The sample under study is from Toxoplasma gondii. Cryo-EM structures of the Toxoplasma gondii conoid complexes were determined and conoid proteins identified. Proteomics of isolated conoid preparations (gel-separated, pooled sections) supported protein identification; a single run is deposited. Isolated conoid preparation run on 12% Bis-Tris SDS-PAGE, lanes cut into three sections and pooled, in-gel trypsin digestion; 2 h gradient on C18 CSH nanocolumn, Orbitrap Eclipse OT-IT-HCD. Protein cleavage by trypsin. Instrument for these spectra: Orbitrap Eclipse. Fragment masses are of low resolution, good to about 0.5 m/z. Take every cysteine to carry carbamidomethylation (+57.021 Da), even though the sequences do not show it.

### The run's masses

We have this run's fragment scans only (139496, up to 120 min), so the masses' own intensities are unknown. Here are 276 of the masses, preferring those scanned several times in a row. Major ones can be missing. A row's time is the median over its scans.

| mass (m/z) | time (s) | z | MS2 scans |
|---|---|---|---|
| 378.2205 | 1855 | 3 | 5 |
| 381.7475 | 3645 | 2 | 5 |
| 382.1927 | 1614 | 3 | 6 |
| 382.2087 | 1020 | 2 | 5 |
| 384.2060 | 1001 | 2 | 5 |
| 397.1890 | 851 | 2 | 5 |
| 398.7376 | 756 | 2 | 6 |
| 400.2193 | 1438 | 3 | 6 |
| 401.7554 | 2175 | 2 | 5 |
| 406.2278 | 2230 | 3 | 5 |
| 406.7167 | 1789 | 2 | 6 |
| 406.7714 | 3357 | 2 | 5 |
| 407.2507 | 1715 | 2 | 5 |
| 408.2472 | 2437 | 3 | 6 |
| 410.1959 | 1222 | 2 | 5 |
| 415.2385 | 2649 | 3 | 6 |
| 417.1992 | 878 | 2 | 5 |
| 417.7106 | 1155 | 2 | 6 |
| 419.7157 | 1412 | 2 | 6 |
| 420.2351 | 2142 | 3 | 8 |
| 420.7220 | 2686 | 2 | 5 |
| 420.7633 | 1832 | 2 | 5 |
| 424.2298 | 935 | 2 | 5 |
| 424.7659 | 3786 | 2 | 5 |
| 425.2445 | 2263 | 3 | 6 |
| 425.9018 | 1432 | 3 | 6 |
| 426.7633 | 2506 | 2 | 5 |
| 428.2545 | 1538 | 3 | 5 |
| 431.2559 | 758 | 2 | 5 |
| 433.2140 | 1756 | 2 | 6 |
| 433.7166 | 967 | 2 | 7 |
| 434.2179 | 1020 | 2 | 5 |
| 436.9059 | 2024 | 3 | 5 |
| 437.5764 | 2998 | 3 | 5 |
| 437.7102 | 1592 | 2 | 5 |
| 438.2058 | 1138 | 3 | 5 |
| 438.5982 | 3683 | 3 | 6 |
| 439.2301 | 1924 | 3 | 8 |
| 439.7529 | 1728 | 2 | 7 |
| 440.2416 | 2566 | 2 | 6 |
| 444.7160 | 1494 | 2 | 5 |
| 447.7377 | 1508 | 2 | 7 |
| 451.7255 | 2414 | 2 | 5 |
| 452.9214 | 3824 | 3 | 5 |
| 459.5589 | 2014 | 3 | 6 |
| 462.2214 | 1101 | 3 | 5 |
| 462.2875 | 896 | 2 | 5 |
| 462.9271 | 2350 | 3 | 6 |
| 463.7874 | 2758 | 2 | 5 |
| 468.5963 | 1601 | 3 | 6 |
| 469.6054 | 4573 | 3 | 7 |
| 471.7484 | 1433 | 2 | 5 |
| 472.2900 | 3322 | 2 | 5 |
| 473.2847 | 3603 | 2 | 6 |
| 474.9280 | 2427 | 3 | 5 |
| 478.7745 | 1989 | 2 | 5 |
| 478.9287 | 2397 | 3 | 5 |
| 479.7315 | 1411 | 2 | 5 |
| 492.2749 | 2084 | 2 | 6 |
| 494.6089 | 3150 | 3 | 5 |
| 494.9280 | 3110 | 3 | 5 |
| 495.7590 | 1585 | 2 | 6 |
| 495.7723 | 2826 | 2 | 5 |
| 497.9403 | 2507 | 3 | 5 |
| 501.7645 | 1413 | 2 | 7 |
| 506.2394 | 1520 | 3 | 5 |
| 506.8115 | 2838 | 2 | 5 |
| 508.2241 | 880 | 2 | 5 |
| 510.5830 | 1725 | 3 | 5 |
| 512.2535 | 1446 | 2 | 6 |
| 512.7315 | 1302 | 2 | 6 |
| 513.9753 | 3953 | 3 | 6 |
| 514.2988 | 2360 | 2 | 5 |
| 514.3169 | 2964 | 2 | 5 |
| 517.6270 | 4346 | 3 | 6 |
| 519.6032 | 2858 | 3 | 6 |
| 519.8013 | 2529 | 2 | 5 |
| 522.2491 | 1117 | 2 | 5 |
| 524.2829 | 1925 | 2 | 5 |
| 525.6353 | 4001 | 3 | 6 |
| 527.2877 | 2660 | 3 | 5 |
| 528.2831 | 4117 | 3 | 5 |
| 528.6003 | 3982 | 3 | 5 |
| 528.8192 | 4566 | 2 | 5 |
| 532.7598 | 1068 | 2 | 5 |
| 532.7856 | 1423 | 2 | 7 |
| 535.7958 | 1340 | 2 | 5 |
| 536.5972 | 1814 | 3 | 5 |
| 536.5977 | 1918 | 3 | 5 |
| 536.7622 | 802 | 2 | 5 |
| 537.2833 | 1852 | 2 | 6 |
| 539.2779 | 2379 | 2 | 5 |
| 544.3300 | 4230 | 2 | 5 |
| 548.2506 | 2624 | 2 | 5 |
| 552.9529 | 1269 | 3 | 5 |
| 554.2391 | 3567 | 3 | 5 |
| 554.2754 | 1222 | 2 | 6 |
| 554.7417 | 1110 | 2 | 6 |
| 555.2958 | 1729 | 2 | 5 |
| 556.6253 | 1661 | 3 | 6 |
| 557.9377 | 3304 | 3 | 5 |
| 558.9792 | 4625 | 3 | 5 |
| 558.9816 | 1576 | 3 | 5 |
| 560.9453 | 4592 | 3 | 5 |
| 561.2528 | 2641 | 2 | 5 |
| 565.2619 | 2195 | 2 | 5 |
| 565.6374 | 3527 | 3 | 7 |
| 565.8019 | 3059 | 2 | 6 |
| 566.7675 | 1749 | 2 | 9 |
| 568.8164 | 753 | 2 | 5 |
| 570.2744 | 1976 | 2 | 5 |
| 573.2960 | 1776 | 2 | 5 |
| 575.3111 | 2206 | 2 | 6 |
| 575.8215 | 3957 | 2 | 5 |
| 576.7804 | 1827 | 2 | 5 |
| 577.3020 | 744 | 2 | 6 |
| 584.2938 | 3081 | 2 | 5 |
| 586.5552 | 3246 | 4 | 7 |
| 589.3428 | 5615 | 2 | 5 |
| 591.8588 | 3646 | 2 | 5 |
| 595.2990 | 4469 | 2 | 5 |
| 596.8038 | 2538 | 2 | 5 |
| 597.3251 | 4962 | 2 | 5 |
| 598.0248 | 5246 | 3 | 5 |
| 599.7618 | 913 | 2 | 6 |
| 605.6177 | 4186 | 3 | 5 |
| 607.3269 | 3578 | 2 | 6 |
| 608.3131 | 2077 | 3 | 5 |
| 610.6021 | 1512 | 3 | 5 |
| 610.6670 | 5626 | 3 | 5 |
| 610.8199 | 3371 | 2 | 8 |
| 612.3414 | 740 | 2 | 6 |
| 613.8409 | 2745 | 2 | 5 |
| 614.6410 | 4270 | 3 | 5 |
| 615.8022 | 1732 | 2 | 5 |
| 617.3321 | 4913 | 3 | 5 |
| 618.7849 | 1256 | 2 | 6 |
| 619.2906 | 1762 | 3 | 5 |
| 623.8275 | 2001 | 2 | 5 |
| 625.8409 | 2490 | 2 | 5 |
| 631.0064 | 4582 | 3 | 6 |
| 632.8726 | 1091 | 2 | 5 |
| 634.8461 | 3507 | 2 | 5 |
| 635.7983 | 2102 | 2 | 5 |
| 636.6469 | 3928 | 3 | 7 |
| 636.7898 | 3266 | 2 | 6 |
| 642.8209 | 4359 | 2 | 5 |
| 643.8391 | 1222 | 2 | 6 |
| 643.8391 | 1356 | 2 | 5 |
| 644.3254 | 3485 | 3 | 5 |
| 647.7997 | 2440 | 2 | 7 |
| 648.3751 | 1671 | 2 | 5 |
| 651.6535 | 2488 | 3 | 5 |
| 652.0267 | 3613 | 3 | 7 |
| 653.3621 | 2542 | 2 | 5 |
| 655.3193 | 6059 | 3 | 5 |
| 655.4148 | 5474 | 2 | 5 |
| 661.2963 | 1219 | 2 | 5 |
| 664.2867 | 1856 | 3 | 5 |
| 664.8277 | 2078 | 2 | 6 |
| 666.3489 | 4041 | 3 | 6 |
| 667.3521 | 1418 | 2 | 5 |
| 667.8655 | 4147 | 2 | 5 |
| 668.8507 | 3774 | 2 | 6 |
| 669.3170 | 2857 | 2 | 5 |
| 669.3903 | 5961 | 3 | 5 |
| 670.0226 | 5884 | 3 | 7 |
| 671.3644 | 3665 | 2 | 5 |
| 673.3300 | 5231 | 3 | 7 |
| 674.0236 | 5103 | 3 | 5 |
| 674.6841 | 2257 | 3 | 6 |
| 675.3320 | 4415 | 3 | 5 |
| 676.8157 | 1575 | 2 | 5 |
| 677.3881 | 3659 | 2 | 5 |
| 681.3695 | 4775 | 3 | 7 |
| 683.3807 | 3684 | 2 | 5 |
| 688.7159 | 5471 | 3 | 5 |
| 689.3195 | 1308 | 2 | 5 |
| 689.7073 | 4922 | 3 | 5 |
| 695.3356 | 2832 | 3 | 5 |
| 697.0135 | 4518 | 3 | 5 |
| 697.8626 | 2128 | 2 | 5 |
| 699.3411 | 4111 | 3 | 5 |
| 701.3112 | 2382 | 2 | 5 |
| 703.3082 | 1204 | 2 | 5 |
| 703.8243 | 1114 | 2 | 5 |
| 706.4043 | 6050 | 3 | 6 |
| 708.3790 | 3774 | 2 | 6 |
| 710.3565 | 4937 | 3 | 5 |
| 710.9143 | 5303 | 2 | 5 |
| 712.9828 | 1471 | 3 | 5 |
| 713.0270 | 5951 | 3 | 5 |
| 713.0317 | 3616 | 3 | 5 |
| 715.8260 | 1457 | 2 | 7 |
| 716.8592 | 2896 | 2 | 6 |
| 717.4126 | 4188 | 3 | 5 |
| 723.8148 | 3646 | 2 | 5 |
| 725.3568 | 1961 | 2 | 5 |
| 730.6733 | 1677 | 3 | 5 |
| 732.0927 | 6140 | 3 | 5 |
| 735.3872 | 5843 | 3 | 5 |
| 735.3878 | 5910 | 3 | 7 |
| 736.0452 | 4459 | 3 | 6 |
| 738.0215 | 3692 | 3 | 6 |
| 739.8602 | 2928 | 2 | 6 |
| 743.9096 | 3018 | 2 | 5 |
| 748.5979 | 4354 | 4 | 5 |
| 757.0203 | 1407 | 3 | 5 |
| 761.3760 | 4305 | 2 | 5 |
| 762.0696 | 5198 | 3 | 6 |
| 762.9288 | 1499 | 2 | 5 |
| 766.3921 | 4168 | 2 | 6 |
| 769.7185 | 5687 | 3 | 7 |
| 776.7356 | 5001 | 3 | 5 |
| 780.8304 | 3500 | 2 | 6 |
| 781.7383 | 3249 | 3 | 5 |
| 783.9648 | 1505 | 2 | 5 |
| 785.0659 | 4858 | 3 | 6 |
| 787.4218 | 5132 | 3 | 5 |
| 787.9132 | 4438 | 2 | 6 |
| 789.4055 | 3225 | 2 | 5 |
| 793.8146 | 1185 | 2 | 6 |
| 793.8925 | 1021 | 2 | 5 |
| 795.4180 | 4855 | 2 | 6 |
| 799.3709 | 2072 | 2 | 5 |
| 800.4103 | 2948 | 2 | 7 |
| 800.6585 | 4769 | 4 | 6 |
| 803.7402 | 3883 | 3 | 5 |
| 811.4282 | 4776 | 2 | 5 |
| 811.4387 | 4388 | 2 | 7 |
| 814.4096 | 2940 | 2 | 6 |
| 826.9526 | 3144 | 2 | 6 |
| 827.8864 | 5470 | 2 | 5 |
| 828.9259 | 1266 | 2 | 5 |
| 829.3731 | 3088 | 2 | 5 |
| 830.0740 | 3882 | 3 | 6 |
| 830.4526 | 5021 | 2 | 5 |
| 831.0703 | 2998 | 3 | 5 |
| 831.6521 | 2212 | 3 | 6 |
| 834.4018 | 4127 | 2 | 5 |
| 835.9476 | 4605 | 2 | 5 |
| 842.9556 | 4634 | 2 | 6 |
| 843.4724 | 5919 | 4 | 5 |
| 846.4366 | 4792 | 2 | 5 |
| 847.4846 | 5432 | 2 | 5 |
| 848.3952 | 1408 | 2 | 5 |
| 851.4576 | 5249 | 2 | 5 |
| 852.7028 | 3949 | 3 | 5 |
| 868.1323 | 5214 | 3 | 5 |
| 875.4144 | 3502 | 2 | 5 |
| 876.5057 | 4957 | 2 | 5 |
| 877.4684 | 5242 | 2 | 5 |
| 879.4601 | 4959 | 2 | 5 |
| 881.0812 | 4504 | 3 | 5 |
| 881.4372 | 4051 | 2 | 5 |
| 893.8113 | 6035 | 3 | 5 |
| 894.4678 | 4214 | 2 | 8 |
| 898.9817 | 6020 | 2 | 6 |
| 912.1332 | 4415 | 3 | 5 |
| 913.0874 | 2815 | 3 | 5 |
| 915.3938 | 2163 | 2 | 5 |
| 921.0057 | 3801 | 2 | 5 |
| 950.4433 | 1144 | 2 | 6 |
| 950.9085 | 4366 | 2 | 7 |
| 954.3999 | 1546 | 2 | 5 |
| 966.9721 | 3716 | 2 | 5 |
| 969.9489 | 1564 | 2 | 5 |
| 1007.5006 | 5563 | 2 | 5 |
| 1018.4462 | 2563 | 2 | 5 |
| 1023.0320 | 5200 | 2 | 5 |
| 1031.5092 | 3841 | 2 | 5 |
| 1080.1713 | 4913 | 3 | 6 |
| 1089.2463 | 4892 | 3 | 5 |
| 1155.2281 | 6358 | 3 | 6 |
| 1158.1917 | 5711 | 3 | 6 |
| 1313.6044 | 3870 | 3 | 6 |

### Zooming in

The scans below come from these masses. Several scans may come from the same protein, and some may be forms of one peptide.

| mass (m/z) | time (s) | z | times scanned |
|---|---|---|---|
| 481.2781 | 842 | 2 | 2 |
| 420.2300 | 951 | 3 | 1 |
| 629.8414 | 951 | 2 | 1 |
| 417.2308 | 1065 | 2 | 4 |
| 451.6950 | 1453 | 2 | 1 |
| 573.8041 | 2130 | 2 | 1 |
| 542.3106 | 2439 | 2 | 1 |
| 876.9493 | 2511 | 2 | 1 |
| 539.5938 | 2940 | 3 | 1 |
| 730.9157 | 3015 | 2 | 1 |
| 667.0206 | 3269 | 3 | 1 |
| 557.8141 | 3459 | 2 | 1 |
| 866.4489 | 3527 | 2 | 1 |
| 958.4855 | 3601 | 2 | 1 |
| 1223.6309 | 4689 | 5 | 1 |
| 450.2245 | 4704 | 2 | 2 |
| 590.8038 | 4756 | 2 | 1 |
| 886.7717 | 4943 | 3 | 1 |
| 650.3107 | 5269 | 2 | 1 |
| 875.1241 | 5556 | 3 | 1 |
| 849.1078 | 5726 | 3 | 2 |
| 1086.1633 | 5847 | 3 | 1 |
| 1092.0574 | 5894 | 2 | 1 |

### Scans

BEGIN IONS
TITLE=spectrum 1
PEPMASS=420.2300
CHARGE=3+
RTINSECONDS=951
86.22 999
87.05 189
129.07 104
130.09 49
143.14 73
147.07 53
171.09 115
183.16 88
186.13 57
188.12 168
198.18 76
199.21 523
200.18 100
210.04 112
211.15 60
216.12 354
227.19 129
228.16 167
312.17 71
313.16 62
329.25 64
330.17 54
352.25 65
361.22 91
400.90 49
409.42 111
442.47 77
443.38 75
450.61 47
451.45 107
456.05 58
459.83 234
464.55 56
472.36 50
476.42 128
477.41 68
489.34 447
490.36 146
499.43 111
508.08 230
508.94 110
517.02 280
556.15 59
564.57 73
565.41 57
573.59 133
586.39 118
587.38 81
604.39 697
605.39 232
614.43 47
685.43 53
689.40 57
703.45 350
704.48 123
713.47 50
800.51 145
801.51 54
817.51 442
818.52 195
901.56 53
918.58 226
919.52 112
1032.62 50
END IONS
Call: ILNTNVDGREK
Confidence: 0.99
Assignments:
  86.22 imm. L/I
  147.07 y1
  199.21 a2
  227.19 b2
  352.25 y6 2+
  409.42 y7 2+
  442.47 b4
  459.83 y8 2+
  472.36 y4-NH3
  489.34 y4
  490.36 y4 13C
  517.02 y9 2+
  573.59 y10 2+
  586.39 y5-H2O
  604.39 y5
  605.39 y5 13C
  685.43 y6-H2O
  703.45 y6
  704.48 y6 13C
  817.51 y7
  818.52 y7 13C
  918.58 y8
  919.52 y8 13C
  1032.62 y9

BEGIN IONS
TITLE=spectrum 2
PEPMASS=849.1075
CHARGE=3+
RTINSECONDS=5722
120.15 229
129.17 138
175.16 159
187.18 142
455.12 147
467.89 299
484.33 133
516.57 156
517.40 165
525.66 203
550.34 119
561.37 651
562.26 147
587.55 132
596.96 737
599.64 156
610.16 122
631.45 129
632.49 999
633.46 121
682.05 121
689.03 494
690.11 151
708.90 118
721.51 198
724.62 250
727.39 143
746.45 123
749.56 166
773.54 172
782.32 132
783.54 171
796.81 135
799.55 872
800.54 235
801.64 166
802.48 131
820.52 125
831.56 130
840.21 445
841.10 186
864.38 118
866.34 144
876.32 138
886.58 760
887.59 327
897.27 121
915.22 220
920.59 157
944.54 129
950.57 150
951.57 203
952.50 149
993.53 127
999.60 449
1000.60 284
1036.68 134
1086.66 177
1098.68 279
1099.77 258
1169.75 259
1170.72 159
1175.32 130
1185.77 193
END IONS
Call: NM(+15.99)SSQTAQSVAAALAVLSPANATLGR
Confidence: 0.90
Assignments:
  175.16 y1
  517.40 y5
  561.37 b11 2+
  596.96 b12 2+
  631.45 y6
  632.49 b13 2+
  689.03 b14 2+
  724.62 b15 2+
  799.55 y8
  800.54 y8 13C
  864.38 b8
  886.58 y9
  887.59 y9 13C
  951.57 b9
  952.50 b9 13C
  999.60 y10
  1000.60 y10 13C
  1098.68 y11
  1169.75 y12
  1170.72 y12 13C

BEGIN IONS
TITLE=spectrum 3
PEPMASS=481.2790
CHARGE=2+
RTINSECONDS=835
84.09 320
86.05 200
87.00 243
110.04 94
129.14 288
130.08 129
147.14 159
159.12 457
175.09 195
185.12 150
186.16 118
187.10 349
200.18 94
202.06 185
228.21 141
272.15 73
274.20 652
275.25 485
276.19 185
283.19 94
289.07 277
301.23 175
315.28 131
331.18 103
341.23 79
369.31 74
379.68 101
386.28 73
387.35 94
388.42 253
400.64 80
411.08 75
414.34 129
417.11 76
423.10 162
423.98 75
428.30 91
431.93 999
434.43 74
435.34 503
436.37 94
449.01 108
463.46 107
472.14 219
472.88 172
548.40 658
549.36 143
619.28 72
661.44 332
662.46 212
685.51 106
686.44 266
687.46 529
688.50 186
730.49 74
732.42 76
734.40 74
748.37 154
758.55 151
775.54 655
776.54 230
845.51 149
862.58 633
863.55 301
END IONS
Call: VSNLICKK
Confidence: 0.99
Assignments:
  86.05 imm. L/I
  129.14 y1-H2O
  147.14 y1
  159.12 a2
  187.10 b2
  283.19 b3-H2O
  301.23 b3
  386.28 a4
  388.42 y6 2+
  414.34 b4
  431.93 y7 2+
  435.34 y3
  436.37 y3 13C
  548.40 y4
  549.36 y4 13C
  661.44 y5
  687.46 b6
  688.50 b6 13C
  758.55 y6-NH3
  775.54 y6
  776.54 y6 13C
  845.51 y7-NH3
  862.58 y7
  863.55 y7 13C

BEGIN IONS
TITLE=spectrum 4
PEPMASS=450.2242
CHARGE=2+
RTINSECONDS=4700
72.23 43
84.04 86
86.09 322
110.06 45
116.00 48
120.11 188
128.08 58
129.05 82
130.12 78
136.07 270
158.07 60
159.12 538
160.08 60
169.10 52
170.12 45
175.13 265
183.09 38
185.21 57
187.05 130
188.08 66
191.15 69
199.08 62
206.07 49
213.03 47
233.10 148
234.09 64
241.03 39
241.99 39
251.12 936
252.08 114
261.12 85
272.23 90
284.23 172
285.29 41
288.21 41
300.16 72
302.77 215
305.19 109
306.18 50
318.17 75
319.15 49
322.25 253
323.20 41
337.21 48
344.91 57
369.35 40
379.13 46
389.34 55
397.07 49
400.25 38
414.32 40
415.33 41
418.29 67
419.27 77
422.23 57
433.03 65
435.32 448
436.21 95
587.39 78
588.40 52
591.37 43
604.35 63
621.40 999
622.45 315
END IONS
Call: unassigned

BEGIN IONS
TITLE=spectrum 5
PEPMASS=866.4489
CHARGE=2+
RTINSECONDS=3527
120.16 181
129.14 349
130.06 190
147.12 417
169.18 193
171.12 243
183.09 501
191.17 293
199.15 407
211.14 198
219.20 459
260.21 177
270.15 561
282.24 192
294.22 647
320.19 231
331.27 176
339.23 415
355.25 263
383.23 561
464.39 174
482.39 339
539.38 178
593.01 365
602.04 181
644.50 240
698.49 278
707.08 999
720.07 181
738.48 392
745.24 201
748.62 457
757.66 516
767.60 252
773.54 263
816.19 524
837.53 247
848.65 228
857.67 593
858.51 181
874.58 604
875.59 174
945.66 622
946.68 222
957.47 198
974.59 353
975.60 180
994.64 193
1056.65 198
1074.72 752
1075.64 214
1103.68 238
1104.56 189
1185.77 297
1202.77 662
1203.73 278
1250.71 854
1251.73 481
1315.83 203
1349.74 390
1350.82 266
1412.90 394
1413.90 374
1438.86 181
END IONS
Call: AFTPIQEATEQNAALK
Confidence: 0.99
Assignments:
  120.16 imm. F
  129.14 y1-H2O
  147.12 y1
  191.17 a2
  219.20 b2
  260.21 y2
  320.19 b3
  331.27 y3
  464.39 y9-H2O 2+
  602.04 y11 2+
  644.50 y6
  707.08 y13 2+
  757.66 y14 2+
  773.54 y7
  857.67 p-H2O 2+
  874.58 y8
  875.59 y8 13C
  945.66 y9
  946.68 y9 13C
  1056.65 y10-H2O
  1074.72 y10
  1075.64 y10 13C
  1185.77 y11-NH3
  1202.77 y11
  1203.73 y11 13C
  1315.83 y12
  1412.90 y13
  1413.90 y13 13C

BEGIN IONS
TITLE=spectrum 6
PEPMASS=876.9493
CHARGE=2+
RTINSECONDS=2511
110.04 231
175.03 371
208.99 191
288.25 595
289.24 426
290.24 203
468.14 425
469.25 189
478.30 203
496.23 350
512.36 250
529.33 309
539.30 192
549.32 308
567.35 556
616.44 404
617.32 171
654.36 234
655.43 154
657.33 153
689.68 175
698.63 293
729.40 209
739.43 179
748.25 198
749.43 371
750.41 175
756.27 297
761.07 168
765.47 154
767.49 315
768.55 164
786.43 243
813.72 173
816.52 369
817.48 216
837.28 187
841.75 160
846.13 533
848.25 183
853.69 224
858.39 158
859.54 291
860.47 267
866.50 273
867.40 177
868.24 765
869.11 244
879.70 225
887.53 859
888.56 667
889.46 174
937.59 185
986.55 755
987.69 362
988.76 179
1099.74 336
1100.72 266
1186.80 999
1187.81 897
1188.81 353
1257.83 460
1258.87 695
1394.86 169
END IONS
Call: ATADHASLVASLSPQER
Confidence: 0.99
Assignments:
  110.04 imm. H
  175.03 y1
  478.30 b5-H2O
  496.23 b5
  512.36 y4-NH3
  529.33 y4
  539.30 a6
  549.32 b6-H2O
  567.35 b6
  616.44 y5
  617.32 y5 13C
  654.36 b7
  729.40 y6
  739.43 a8
  749.43 b8-H2O
  750.41 b8-H2O 13C
  767.49 b8
  768.55 b8 13C
  816.52 y7
  817.48 y7 13C
  841.75 y16 2+
  866.50 b9
  867.40 b9 13C
  868.24 p-H2O 2+
  887.53 y8
  937.59 b10
  986.55 y9
  987.69 y9 13C
  1099.74 y10
  1100.72 y10 13C
  1186.80 y11
  1187.81 y11 13C
  1257.83 y12
  1394.86 y13

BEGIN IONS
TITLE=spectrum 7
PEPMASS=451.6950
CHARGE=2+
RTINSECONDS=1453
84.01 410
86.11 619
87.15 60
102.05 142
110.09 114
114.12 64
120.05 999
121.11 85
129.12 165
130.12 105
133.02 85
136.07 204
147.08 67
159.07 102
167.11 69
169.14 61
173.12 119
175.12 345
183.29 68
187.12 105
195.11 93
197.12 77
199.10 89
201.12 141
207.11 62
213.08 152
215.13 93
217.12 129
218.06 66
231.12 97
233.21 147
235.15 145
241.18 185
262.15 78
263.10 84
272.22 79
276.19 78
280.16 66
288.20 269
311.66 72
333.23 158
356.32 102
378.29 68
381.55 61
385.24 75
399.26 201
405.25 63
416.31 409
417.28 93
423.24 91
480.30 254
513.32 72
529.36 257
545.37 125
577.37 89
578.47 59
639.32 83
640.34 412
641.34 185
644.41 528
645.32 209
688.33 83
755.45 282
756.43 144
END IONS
Call: FDCFASR
Confidence: 0.90
Assignments:
  175.12 y1
  235.15 a2
  262.15 y2
  263.10 b2
  311.66 y5-H2O 2+
  333.23 y3
  378.29 y6 2+
  405.25 b3-H2O
  423.24 b3
  480.30 y4
  640.34 y5
  755.45 y6
  756.43 y6 13C

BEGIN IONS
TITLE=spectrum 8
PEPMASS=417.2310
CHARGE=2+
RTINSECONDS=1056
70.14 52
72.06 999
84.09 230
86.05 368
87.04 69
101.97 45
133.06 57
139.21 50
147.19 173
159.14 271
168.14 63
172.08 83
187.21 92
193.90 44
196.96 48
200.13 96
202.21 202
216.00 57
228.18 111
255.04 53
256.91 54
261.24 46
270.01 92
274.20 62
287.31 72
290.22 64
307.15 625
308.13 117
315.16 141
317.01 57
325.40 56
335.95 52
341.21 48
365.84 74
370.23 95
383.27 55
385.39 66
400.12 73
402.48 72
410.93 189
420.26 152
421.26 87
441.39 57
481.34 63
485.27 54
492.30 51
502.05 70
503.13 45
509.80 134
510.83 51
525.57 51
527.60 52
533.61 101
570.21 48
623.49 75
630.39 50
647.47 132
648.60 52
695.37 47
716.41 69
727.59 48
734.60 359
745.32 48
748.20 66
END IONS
Relative to scan 3, this peptide measures about 128.10 Da lighter. Recurring here: that scan's b2 and y1. Shifted by that mass: scan 3's y3 to 307.15 (y2 here), y4 to 420.26 (y3 here), y5 to 533.61 (y4 here), y6 to 647.47 (y5 here), y7 to 734.60 (y6 here).
Call: VSNLICK
Confidence: 0.99
Assignments:
  86.05 imm. L/I
  147.19 y1
  159.14 a2
  187.21 b2
  290.22 y2-NH3
  307.15 y2
  420.26 y3
  527.60 b5
  533.61 y4
  630.39 y5-NH3
  647.47 y5
  648.60 y5 13C
  716.41 y6-H2O
  734.60 y6

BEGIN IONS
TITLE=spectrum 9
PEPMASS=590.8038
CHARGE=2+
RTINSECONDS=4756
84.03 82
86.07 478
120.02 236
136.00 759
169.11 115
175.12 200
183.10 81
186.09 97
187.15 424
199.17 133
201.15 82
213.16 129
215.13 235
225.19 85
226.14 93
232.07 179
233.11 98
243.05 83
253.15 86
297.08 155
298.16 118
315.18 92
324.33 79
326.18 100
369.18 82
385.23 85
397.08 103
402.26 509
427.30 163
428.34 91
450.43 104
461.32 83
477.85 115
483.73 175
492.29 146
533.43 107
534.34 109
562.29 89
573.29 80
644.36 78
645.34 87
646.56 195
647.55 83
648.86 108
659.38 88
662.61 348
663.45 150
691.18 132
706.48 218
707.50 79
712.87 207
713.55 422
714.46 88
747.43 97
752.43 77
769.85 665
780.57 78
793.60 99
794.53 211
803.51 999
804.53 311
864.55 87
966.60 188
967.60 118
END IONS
Call: DVYPDVLFGR
Confidence: 0.99
Assignments:
  86.07 imm. L/I
  120.02 imm. F
  136.00 imm. Y
  175.12 y1
  187.15 a2
  215.13 b2
  232.07 y2
  402.26 y7 2+
  483.73 y8 2+
  492.29 y4
  533.43 y9 2+
  562.29 a5
  706.48 y6
  707.50 y6 13C
  803.51 y7
  804.53 y7 13C
  966.60 y8
  967.60 y8 13C

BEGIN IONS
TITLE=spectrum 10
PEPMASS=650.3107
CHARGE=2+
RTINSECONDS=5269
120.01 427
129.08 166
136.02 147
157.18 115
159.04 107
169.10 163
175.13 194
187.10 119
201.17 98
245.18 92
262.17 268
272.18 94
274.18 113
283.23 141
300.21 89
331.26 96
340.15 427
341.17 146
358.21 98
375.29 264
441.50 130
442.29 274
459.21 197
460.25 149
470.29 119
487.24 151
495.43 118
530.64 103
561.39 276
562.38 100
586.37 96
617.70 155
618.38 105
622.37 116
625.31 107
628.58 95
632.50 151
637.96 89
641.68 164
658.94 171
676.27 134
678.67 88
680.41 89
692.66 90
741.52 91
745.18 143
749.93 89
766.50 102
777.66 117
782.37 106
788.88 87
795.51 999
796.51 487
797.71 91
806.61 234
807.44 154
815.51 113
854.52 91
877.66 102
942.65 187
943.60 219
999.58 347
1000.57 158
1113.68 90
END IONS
Call: EGNGFFSWLSR
Confidence: 0.99
Assignments:
  120.01 imm. F
  157.18 y1-H2O
  169.10 b2-H2O
  175.13 y1
  187.10 b2
  245.18 y2-NH3
  262.17 y2
  283.23 b3-H2O
  340.15 b4-H2O
  358.21 b4
  375.29 y3
  487.24 b5-H2O
  561.39 y4
  562.38 y4 13C
  795.51 y6
  796.51 y6 13C
  942.65 y7
  999.58 y8
  1000.57 y8 13C
  1113.68 y9

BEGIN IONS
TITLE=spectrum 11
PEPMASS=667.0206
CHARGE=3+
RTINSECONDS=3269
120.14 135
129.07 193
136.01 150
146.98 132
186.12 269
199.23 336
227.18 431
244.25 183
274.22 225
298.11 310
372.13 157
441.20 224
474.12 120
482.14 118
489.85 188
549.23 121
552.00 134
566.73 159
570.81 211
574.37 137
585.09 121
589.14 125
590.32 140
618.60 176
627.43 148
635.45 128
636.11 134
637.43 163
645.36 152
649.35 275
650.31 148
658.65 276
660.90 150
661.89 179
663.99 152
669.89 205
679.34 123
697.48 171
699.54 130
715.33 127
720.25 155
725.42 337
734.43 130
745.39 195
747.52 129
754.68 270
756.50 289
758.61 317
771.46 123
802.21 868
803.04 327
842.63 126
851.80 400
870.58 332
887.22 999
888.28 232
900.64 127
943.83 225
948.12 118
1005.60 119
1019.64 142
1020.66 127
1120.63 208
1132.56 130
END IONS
Call: LLAVSSLSSEATDAPERPR
Confidence: 0.99
Assignments:
  199.23 a2
  227.18 b2
  298.11 b3
  658.65 y12 2+
  715.33 y13 2+
  725.42 y6
  758.61 y14 2+
  771.46 b8
  802.21 y15 2+
  851.80 y16 2+
  887.22 y17 2+
  943.83 y18 2+

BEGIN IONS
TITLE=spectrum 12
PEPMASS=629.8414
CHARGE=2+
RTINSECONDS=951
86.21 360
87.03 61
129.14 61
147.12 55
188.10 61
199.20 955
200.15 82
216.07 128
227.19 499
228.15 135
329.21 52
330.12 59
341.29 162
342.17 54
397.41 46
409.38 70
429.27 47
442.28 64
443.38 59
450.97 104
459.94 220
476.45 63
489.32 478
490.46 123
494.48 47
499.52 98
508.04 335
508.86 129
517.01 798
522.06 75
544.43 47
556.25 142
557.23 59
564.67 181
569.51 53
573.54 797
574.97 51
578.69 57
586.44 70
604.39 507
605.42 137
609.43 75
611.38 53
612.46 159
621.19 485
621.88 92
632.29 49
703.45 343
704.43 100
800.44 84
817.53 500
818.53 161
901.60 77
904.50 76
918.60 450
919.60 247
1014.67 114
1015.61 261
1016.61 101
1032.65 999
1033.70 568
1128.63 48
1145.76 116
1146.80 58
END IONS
Same neutral mass as scan 1, in a different charge state and at about the same time. Recurring here: that scan's y6, y7, y7 2+, y8, y8 2+, y9, y9 2+ and y10 2+.
Call: ILNTNVDGREK
Confidence: 0.99
Assignments:
  129.14 y1-H2O
  147.12 y1
  199.20 a2
  227.19 b2
  341.29 b3
  409.38 y7 2+
  442.28 b4
  450.97 y8-H2O 2+
  459.94 y8 2+
  489.32 y4
  490.46 y4 13C
  517.01 y9 2+
  556.25 b5
  557.23 b5 13C
  573.54 y10 2+
  586.44 y5-H2O
  604.39 y5
  605.42 y5 13C
  621.19 p-H2O 2+
  703.45 y6
  704.43 y6 13C
  800.44 y7-NH3
  817.53 y7
  818.53 y7 13C
  901.60 y8-NH3
  918.60 y8
  919.60 y8 13C
  1015.61 y9-NH3
  1016.61 y9-NH3 13C
  1032.65 y9
  1033.70 y9 13C
  1128.63 y10-NH3
  1145.76 y10
  1146.80 y10 13C

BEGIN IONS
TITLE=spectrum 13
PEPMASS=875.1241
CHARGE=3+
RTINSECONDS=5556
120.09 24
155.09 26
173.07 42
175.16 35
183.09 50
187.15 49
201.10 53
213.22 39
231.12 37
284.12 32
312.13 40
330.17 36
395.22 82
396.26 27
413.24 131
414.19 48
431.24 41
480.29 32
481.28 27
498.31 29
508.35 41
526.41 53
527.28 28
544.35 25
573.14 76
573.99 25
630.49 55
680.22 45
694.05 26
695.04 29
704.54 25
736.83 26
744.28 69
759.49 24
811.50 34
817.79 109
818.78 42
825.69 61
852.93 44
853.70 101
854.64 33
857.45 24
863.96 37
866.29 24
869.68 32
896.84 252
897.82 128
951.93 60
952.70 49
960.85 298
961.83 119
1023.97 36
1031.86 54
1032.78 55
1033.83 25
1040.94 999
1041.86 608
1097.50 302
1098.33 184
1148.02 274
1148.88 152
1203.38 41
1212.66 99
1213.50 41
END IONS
Call: EAETICQSAFQVDRYPTLLLLR
Confidence: 0.99
Assignments:
  120.09 imm. F
  173.07 a2
  175.16 y1
  183.09 b2-H2O
  201.10 b2
  312.13 b3-H2O
  330.17 b3
  413.24 b4-H2O or y7 2+
  431.24 b4
  544.35 b5
  817.79 y13 2+
  825.69 y7
  852.93 y14 2+
  896.84 y15 2+
  960.85 y16 2+
  1040.94 y17 2+
  1097.50 y18 2+
  1148.02 y19 2+

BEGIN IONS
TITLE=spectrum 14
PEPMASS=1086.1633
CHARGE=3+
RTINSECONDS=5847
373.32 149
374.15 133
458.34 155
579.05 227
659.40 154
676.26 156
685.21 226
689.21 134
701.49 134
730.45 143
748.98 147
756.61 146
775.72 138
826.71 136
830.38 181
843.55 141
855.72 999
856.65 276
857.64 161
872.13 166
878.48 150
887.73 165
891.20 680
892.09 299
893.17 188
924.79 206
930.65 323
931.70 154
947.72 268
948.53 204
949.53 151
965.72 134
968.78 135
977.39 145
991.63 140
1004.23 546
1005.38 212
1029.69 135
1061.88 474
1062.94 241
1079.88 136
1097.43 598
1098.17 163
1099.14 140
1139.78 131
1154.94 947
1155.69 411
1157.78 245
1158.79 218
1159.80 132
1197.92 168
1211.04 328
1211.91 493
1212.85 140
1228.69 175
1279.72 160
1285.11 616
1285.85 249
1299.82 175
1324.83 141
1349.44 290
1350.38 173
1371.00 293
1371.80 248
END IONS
Call: DAEDEEFLDADLLAPEDVLGPSGDREPEGR
Confidence: 0.90
Assignments:
  458.34 y4 or y8 2+
  579.05 y11 2+
  689.21 b6
  855.72 y16 2+
  878.48 b16-H2O 2+
  887.73 b16 2+
  891.20 y17 2+
  947.72 y18 2+
  1004.23 y19 2+
  1061.88 y20 2+
  1097.43 y21 2+
  1154.94 y22 2+
  1211.04 y23 2+
  1285.11 y24 2+
  1349.44 y25 2+

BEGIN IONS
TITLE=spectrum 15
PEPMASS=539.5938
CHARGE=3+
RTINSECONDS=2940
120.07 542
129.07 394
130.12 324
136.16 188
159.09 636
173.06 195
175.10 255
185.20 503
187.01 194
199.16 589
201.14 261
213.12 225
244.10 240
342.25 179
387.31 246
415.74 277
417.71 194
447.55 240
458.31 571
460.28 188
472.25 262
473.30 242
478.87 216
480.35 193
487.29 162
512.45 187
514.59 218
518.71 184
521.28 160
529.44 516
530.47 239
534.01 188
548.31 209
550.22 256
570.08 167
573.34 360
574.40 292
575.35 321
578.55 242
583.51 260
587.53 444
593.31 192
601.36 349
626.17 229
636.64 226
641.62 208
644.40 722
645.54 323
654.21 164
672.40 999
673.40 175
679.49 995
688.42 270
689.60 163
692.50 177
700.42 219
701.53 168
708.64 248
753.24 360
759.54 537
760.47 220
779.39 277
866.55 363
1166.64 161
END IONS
Call: AERDEAWDDAAVLR
Confidence: 0.99
Assignments:
  159.09 imm. W
  173.06 a2
  175.10 y1
  201.14 b2
  387.31 y3
  458.31 y4
  472.25 b4
  487.29 b8 2+
  529.44 y5
  530.47 y5 13C
  573.34 y10 2+
  601.36 b5
  644.40 y6
  645.54 y6 13C
  672.40 b6
  673.40 b6 13C
  759.54 y7
  760.47 y7 13C

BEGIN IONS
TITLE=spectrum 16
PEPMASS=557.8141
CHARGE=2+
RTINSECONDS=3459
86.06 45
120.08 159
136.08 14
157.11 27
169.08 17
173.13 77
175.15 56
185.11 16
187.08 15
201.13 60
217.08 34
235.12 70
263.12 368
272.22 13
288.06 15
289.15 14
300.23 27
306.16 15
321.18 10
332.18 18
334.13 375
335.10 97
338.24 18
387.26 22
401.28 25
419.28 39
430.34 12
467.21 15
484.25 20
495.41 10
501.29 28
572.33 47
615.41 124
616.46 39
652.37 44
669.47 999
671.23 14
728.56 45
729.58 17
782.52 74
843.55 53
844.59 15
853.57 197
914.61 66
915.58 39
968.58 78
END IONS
Call: SLADLGGAALAR
Confidence: 0.90
Assignments:
  86.06 imm. L/I
  157.11 y1-H2O
  173.13 a2
  175.15 y1
  201.13 b2
  272.22 b3
  387.26 b4
  430.34 y4
  501.29 y5
  615.41 y7
  616.46 y7 13C
  728.56 y8
  729.58 y8 13C
  843.55 y9
  844.59 y9 13C
  914.61 y10
  915.58 y10 13C

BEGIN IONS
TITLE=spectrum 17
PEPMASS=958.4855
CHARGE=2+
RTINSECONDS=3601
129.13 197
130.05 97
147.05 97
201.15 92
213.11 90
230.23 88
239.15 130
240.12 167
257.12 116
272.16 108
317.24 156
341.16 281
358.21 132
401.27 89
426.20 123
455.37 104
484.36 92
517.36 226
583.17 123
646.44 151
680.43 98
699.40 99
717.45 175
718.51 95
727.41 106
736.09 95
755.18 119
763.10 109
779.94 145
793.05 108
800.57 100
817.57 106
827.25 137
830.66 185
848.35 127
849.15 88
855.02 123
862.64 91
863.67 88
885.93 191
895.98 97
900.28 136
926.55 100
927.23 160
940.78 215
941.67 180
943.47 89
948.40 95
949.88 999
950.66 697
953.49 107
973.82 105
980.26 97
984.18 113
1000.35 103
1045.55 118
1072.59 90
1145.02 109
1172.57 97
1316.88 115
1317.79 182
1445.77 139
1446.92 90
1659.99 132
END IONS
Call: QQTLEEDVQKAEAEAVK
Confidence: 0.99
Assignments:
  129.13 y1-H2O
  147.05 y1
  239.15 b2-H2O
  240.12 b2-NH3
  257.12 b2
  317.24 y3
  341.16 b3-NH3
  358.21 b3
  517.36 y5
  646.44 y6
  699.40 y7-H2O
  717.45 y7
  718.51 y7 13C
  736.09 b13 2+
  779.94 y14 2+
  800.57 b14 2+
  830.66 y15 2+
  926.55 b8-NH3
  943.47 b8
  949.88 p-H2O 2+
  1072.59 y10
  1445.77 y13
  1446.92 y13 13C
  1659.99 y15

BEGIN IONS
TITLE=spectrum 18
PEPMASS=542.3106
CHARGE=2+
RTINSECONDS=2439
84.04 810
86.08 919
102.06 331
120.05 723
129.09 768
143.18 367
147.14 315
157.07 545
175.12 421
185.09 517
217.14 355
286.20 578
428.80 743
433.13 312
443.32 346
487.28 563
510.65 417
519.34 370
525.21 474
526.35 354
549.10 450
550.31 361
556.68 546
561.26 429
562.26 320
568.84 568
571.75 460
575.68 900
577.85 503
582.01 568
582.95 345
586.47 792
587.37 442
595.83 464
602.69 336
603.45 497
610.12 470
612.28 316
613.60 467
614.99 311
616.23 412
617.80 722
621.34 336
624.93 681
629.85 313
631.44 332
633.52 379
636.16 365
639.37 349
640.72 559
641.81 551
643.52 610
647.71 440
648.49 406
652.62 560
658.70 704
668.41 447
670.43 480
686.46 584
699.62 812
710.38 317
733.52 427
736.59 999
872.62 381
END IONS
Call: GVEVIVGTPGR
Confidence: 0.70
Other contenders: something else, probability 0.30
Assignments:
  86.08 imm. L/I
  129.09 a2
  157.07 b2
  175.12 y1
  286.20 b3
  487.28 y5
  586.47 y6
  699.62 y7

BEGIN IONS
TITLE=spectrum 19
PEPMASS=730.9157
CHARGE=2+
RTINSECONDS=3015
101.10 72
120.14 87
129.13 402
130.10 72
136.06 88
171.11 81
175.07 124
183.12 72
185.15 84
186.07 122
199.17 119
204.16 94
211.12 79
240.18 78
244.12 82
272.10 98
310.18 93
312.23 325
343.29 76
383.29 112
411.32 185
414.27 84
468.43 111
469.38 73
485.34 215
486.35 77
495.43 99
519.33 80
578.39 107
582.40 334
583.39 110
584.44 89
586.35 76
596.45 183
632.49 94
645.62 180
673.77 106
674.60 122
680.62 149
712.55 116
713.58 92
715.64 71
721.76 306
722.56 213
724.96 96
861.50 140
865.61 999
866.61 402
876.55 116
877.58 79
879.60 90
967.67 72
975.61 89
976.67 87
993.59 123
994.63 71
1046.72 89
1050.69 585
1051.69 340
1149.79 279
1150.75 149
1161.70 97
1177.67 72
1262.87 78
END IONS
Call: none found

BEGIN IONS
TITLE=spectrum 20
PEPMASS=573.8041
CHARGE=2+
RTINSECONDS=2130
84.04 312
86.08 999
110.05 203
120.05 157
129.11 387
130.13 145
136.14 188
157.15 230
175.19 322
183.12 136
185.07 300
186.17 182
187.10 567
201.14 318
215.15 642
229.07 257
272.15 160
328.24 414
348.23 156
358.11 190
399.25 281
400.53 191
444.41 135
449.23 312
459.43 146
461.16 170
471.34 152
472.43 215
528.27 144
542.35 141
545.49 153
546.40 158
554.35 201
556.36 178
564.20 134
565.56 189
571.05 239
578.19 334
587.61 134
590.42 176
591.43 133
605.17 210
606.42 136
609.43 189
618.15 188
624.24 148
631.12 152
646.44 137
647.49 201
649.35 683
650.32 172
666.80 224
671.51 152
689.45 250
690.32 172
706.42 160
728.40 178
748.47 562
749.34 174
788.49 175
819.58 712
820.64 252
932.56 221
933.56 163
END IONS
Call: DVIAVAETGSGK
Confidence: 0.99
Assignments:
  86.08 imm. L/I
  129.11 y1-H2O
  187.10 a2
  215.15 b2
  328.24 b3
  348.23 y4
  399.25 b4
  449.23 y5
  578.19 y6
  649.35 y7
  650.32 y7 13C
  748.47 y8
  749.34 y8 13C
  819.58 y9
  820.64 y9 13C
  932.56 y10
  933.56 y10 13C

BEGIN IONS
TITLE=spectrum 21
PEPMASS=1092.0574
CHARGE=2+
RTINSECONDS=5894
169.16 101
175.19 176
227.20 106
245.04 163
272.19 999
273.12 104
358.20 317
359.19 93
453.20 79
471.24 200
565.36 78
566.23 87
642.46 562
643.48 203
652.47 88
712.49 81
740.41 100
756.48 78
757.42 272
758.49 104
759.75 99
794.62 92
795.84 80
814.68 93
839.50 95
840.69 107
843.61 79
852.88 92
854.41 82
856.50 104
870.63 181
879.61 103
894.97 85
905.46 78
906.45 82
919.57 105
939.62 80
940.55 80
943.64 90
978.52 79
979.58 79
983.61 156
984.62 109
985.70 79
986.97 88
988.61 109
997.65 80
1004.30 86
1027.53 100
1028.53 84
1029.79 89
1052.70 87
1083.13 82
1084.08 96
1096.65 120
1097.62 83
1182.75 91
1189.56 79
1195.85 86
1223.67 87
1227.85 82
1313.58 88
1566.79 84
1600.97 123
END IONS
Call: EDLILSSDDVLLIDPSADPR
Confidence: 0.99
Assignments:
  175.19 y1
  227.20 b2-H2O
  245.04 b2
  272.19 y2
  358.20 b3
  359.19 b3 13C
  453.20 b4-H2O
  471.24 b4
  642.46 y6
  740.41 b7-H2O or y7-NH3
  757.42 y7
  758.49 b7
  870.63 y8
  983.61 y9
  984.62 y9 13C
  988.61 b9
  1027.53 y19 2+
  1083.13 p-H2O 2+
  1096.65 y10
  1097.62 y10 13C
  1182.75 b11-H2O
  1195.85 y11

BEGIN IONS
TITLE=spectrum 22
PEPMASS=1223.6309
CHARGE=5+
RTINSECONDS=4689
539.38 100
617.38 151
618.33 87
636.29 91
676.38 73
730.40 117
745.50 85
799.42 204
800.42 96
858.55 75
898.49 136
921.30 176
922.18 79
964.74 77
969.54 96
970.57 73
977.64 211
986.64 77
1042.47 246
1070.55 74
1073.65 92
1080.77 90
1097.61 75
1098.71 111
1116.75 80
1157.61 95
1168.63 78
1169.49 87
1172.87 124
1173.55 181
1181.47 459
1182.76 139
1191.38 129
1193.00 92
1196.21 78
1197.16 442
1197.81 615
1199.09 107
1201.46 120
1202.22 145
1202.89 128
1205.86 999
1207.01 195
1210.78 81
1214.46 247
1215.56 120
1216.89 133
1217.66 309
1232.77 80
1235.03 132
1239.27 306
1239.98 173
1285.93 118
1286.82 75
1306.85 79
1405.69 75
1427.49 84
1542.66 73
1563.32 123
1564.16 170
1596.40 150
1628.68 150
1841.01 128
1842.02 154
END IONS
Call: none found

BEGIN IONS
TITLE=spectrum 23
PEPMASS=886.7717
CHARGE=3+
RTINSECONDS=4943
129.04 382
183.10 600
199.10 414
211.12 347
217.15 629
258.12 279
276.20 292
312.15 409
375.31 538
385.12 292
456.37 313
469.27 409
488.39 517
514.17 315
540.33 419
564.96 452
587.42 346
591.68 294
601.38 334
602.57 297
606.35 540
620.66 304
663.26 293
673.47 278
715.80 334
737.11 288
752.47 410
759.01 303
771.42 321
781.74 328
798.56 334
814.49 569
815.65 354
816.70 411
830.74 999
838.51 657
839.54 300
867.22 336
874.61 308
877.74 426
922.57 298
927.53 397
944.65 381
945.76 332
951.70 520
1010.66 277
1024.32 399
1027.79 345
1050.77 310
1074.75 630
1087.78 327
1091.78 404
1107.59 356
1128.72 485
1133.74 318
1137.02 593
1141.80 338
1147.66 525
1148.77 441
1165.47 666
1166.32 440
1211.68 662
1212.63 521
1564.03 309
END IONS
Call: DTLGPGAWKPDDANEM(+15.99)ETLLLVEK
Confidence: 0.99
Assignments:
  217.15 b2
  258.12 y2-H2O
  276.20 y2
  375.31 y3
  488.39 y4
  601.38 y5
  663.26 b13 2+
  798.56 b8
  867.22 y15 2+
  922.57 b17 2+
  944.65 y8
  1024.32 y17 2+
  1091.78 y9
  1137.02 y20 2+
  1165.47 y21 2+

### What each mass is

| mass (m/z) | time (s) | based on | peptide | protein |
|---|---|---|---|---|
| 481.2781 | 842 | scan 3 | VSNLICKK | RPS18 |
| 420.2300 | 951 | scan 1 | ILNTNVDGREK | RPS18 |
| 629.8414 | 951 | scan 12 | ILNTNVDGREK | RPS18 |
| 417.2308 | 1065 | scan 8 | VSNLICK | RPS18 |
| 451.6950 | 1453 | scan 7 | FDCFASR | Thioredoxin domain-containing protein (S8F409) |
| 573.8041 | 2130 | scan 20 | DVIAVAETGSGK | RNA helicase (S8GJH3) |
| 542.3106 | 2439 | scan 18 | GVEVIVGTPGR (uncertain) | RNA helicase (S8GJH3), if the peptide is right |
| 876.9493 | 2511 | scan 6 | ATADHASLVASLSPQER | Thioredoxin domain-containing protein (S8F409) |
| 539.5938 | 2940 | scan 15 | AERDEAWDDAAVLR | Thioredoxin domain-containing protein (S8F409) |
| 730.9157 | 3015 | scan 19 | not assigned | - |
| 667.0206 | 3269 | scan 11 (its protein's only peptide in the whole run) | LLAVSSLSSEATDAPERPR | PET112 family, C terminal region domain-containing protein (S8GJT1) (rests on one peptide) |
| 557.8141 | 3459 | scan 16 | SLADLGGAALAR | Thioredoxin domain-containing protein (S8F409) |
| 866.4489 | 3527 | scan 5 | AFTPIQEATEQNAALK | Mitochondrial inner membrane translocase TIM44, putative (S8EXW3) |
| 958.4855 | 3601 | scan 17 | QQTLEEDVQKAEAEAVK | Thioredoxin domain-containing protein (S8F409) |
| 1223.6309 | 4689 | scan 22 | not assigned | - |
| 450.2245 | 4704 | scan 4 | not assigned | - |
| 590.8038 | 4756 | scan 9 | DVYPDVLFGR | Thioredoxin domain-containing protein (S8F409) |
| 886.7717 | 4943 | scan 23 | DTLGPGAWKPDDANEM(+15.99)ETLLLVEK | Thioredoxin domain-containing protein (S8F409) |
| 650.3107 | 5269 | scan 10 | EGNGFFSWLSR | Thioredoxin domain-containing protein (S8F409) |
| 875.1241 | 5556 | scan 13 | EAETICQSAFQVDRYPTLLLLR | Thioredoxin domain-containing protein (S8F409) |
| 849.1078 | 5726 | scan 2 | NM(+15.99)SSQTAQSVAAALAVLSPANATLGR | RNA helicase (S8GJH3) |
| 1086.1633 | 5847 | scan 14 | DAEDEEFLDADLLAPEDVLGPSGDREPEGR | RNA helicase (S8GJH3) |
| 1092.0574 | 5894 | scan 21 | EDLILSSDDVLLIDPSADPR | Thioredoxin domain-containing protein (S8F409) |

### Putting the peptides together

- Scans 1, 3, 8 and 12: 3 peptides of Ribosomal protein RPS18 (RPS18, A0A125YQU0). These scans cover residues 17-27 and 42-49 of its 156 residues.
- Scans 2, 14 and 20: 3 peptides of RNA helicase (TGME49_221660, S8GJH3). These scans cover residues 1012-1023, 1449-1478 and 1700-1725 of its 1850 residues. Scan 18 may belong here too.
- Scans 6, 7, 9, 10, 13, 15, 16, 17, 21 and 23: 10 peptides of Thioredoxin domain-containing protein (TGME49_258826, S8F409). These scans cover residues 163-179, 207-257, 292-319, 670-683 and 689-732 of its 1014 residues.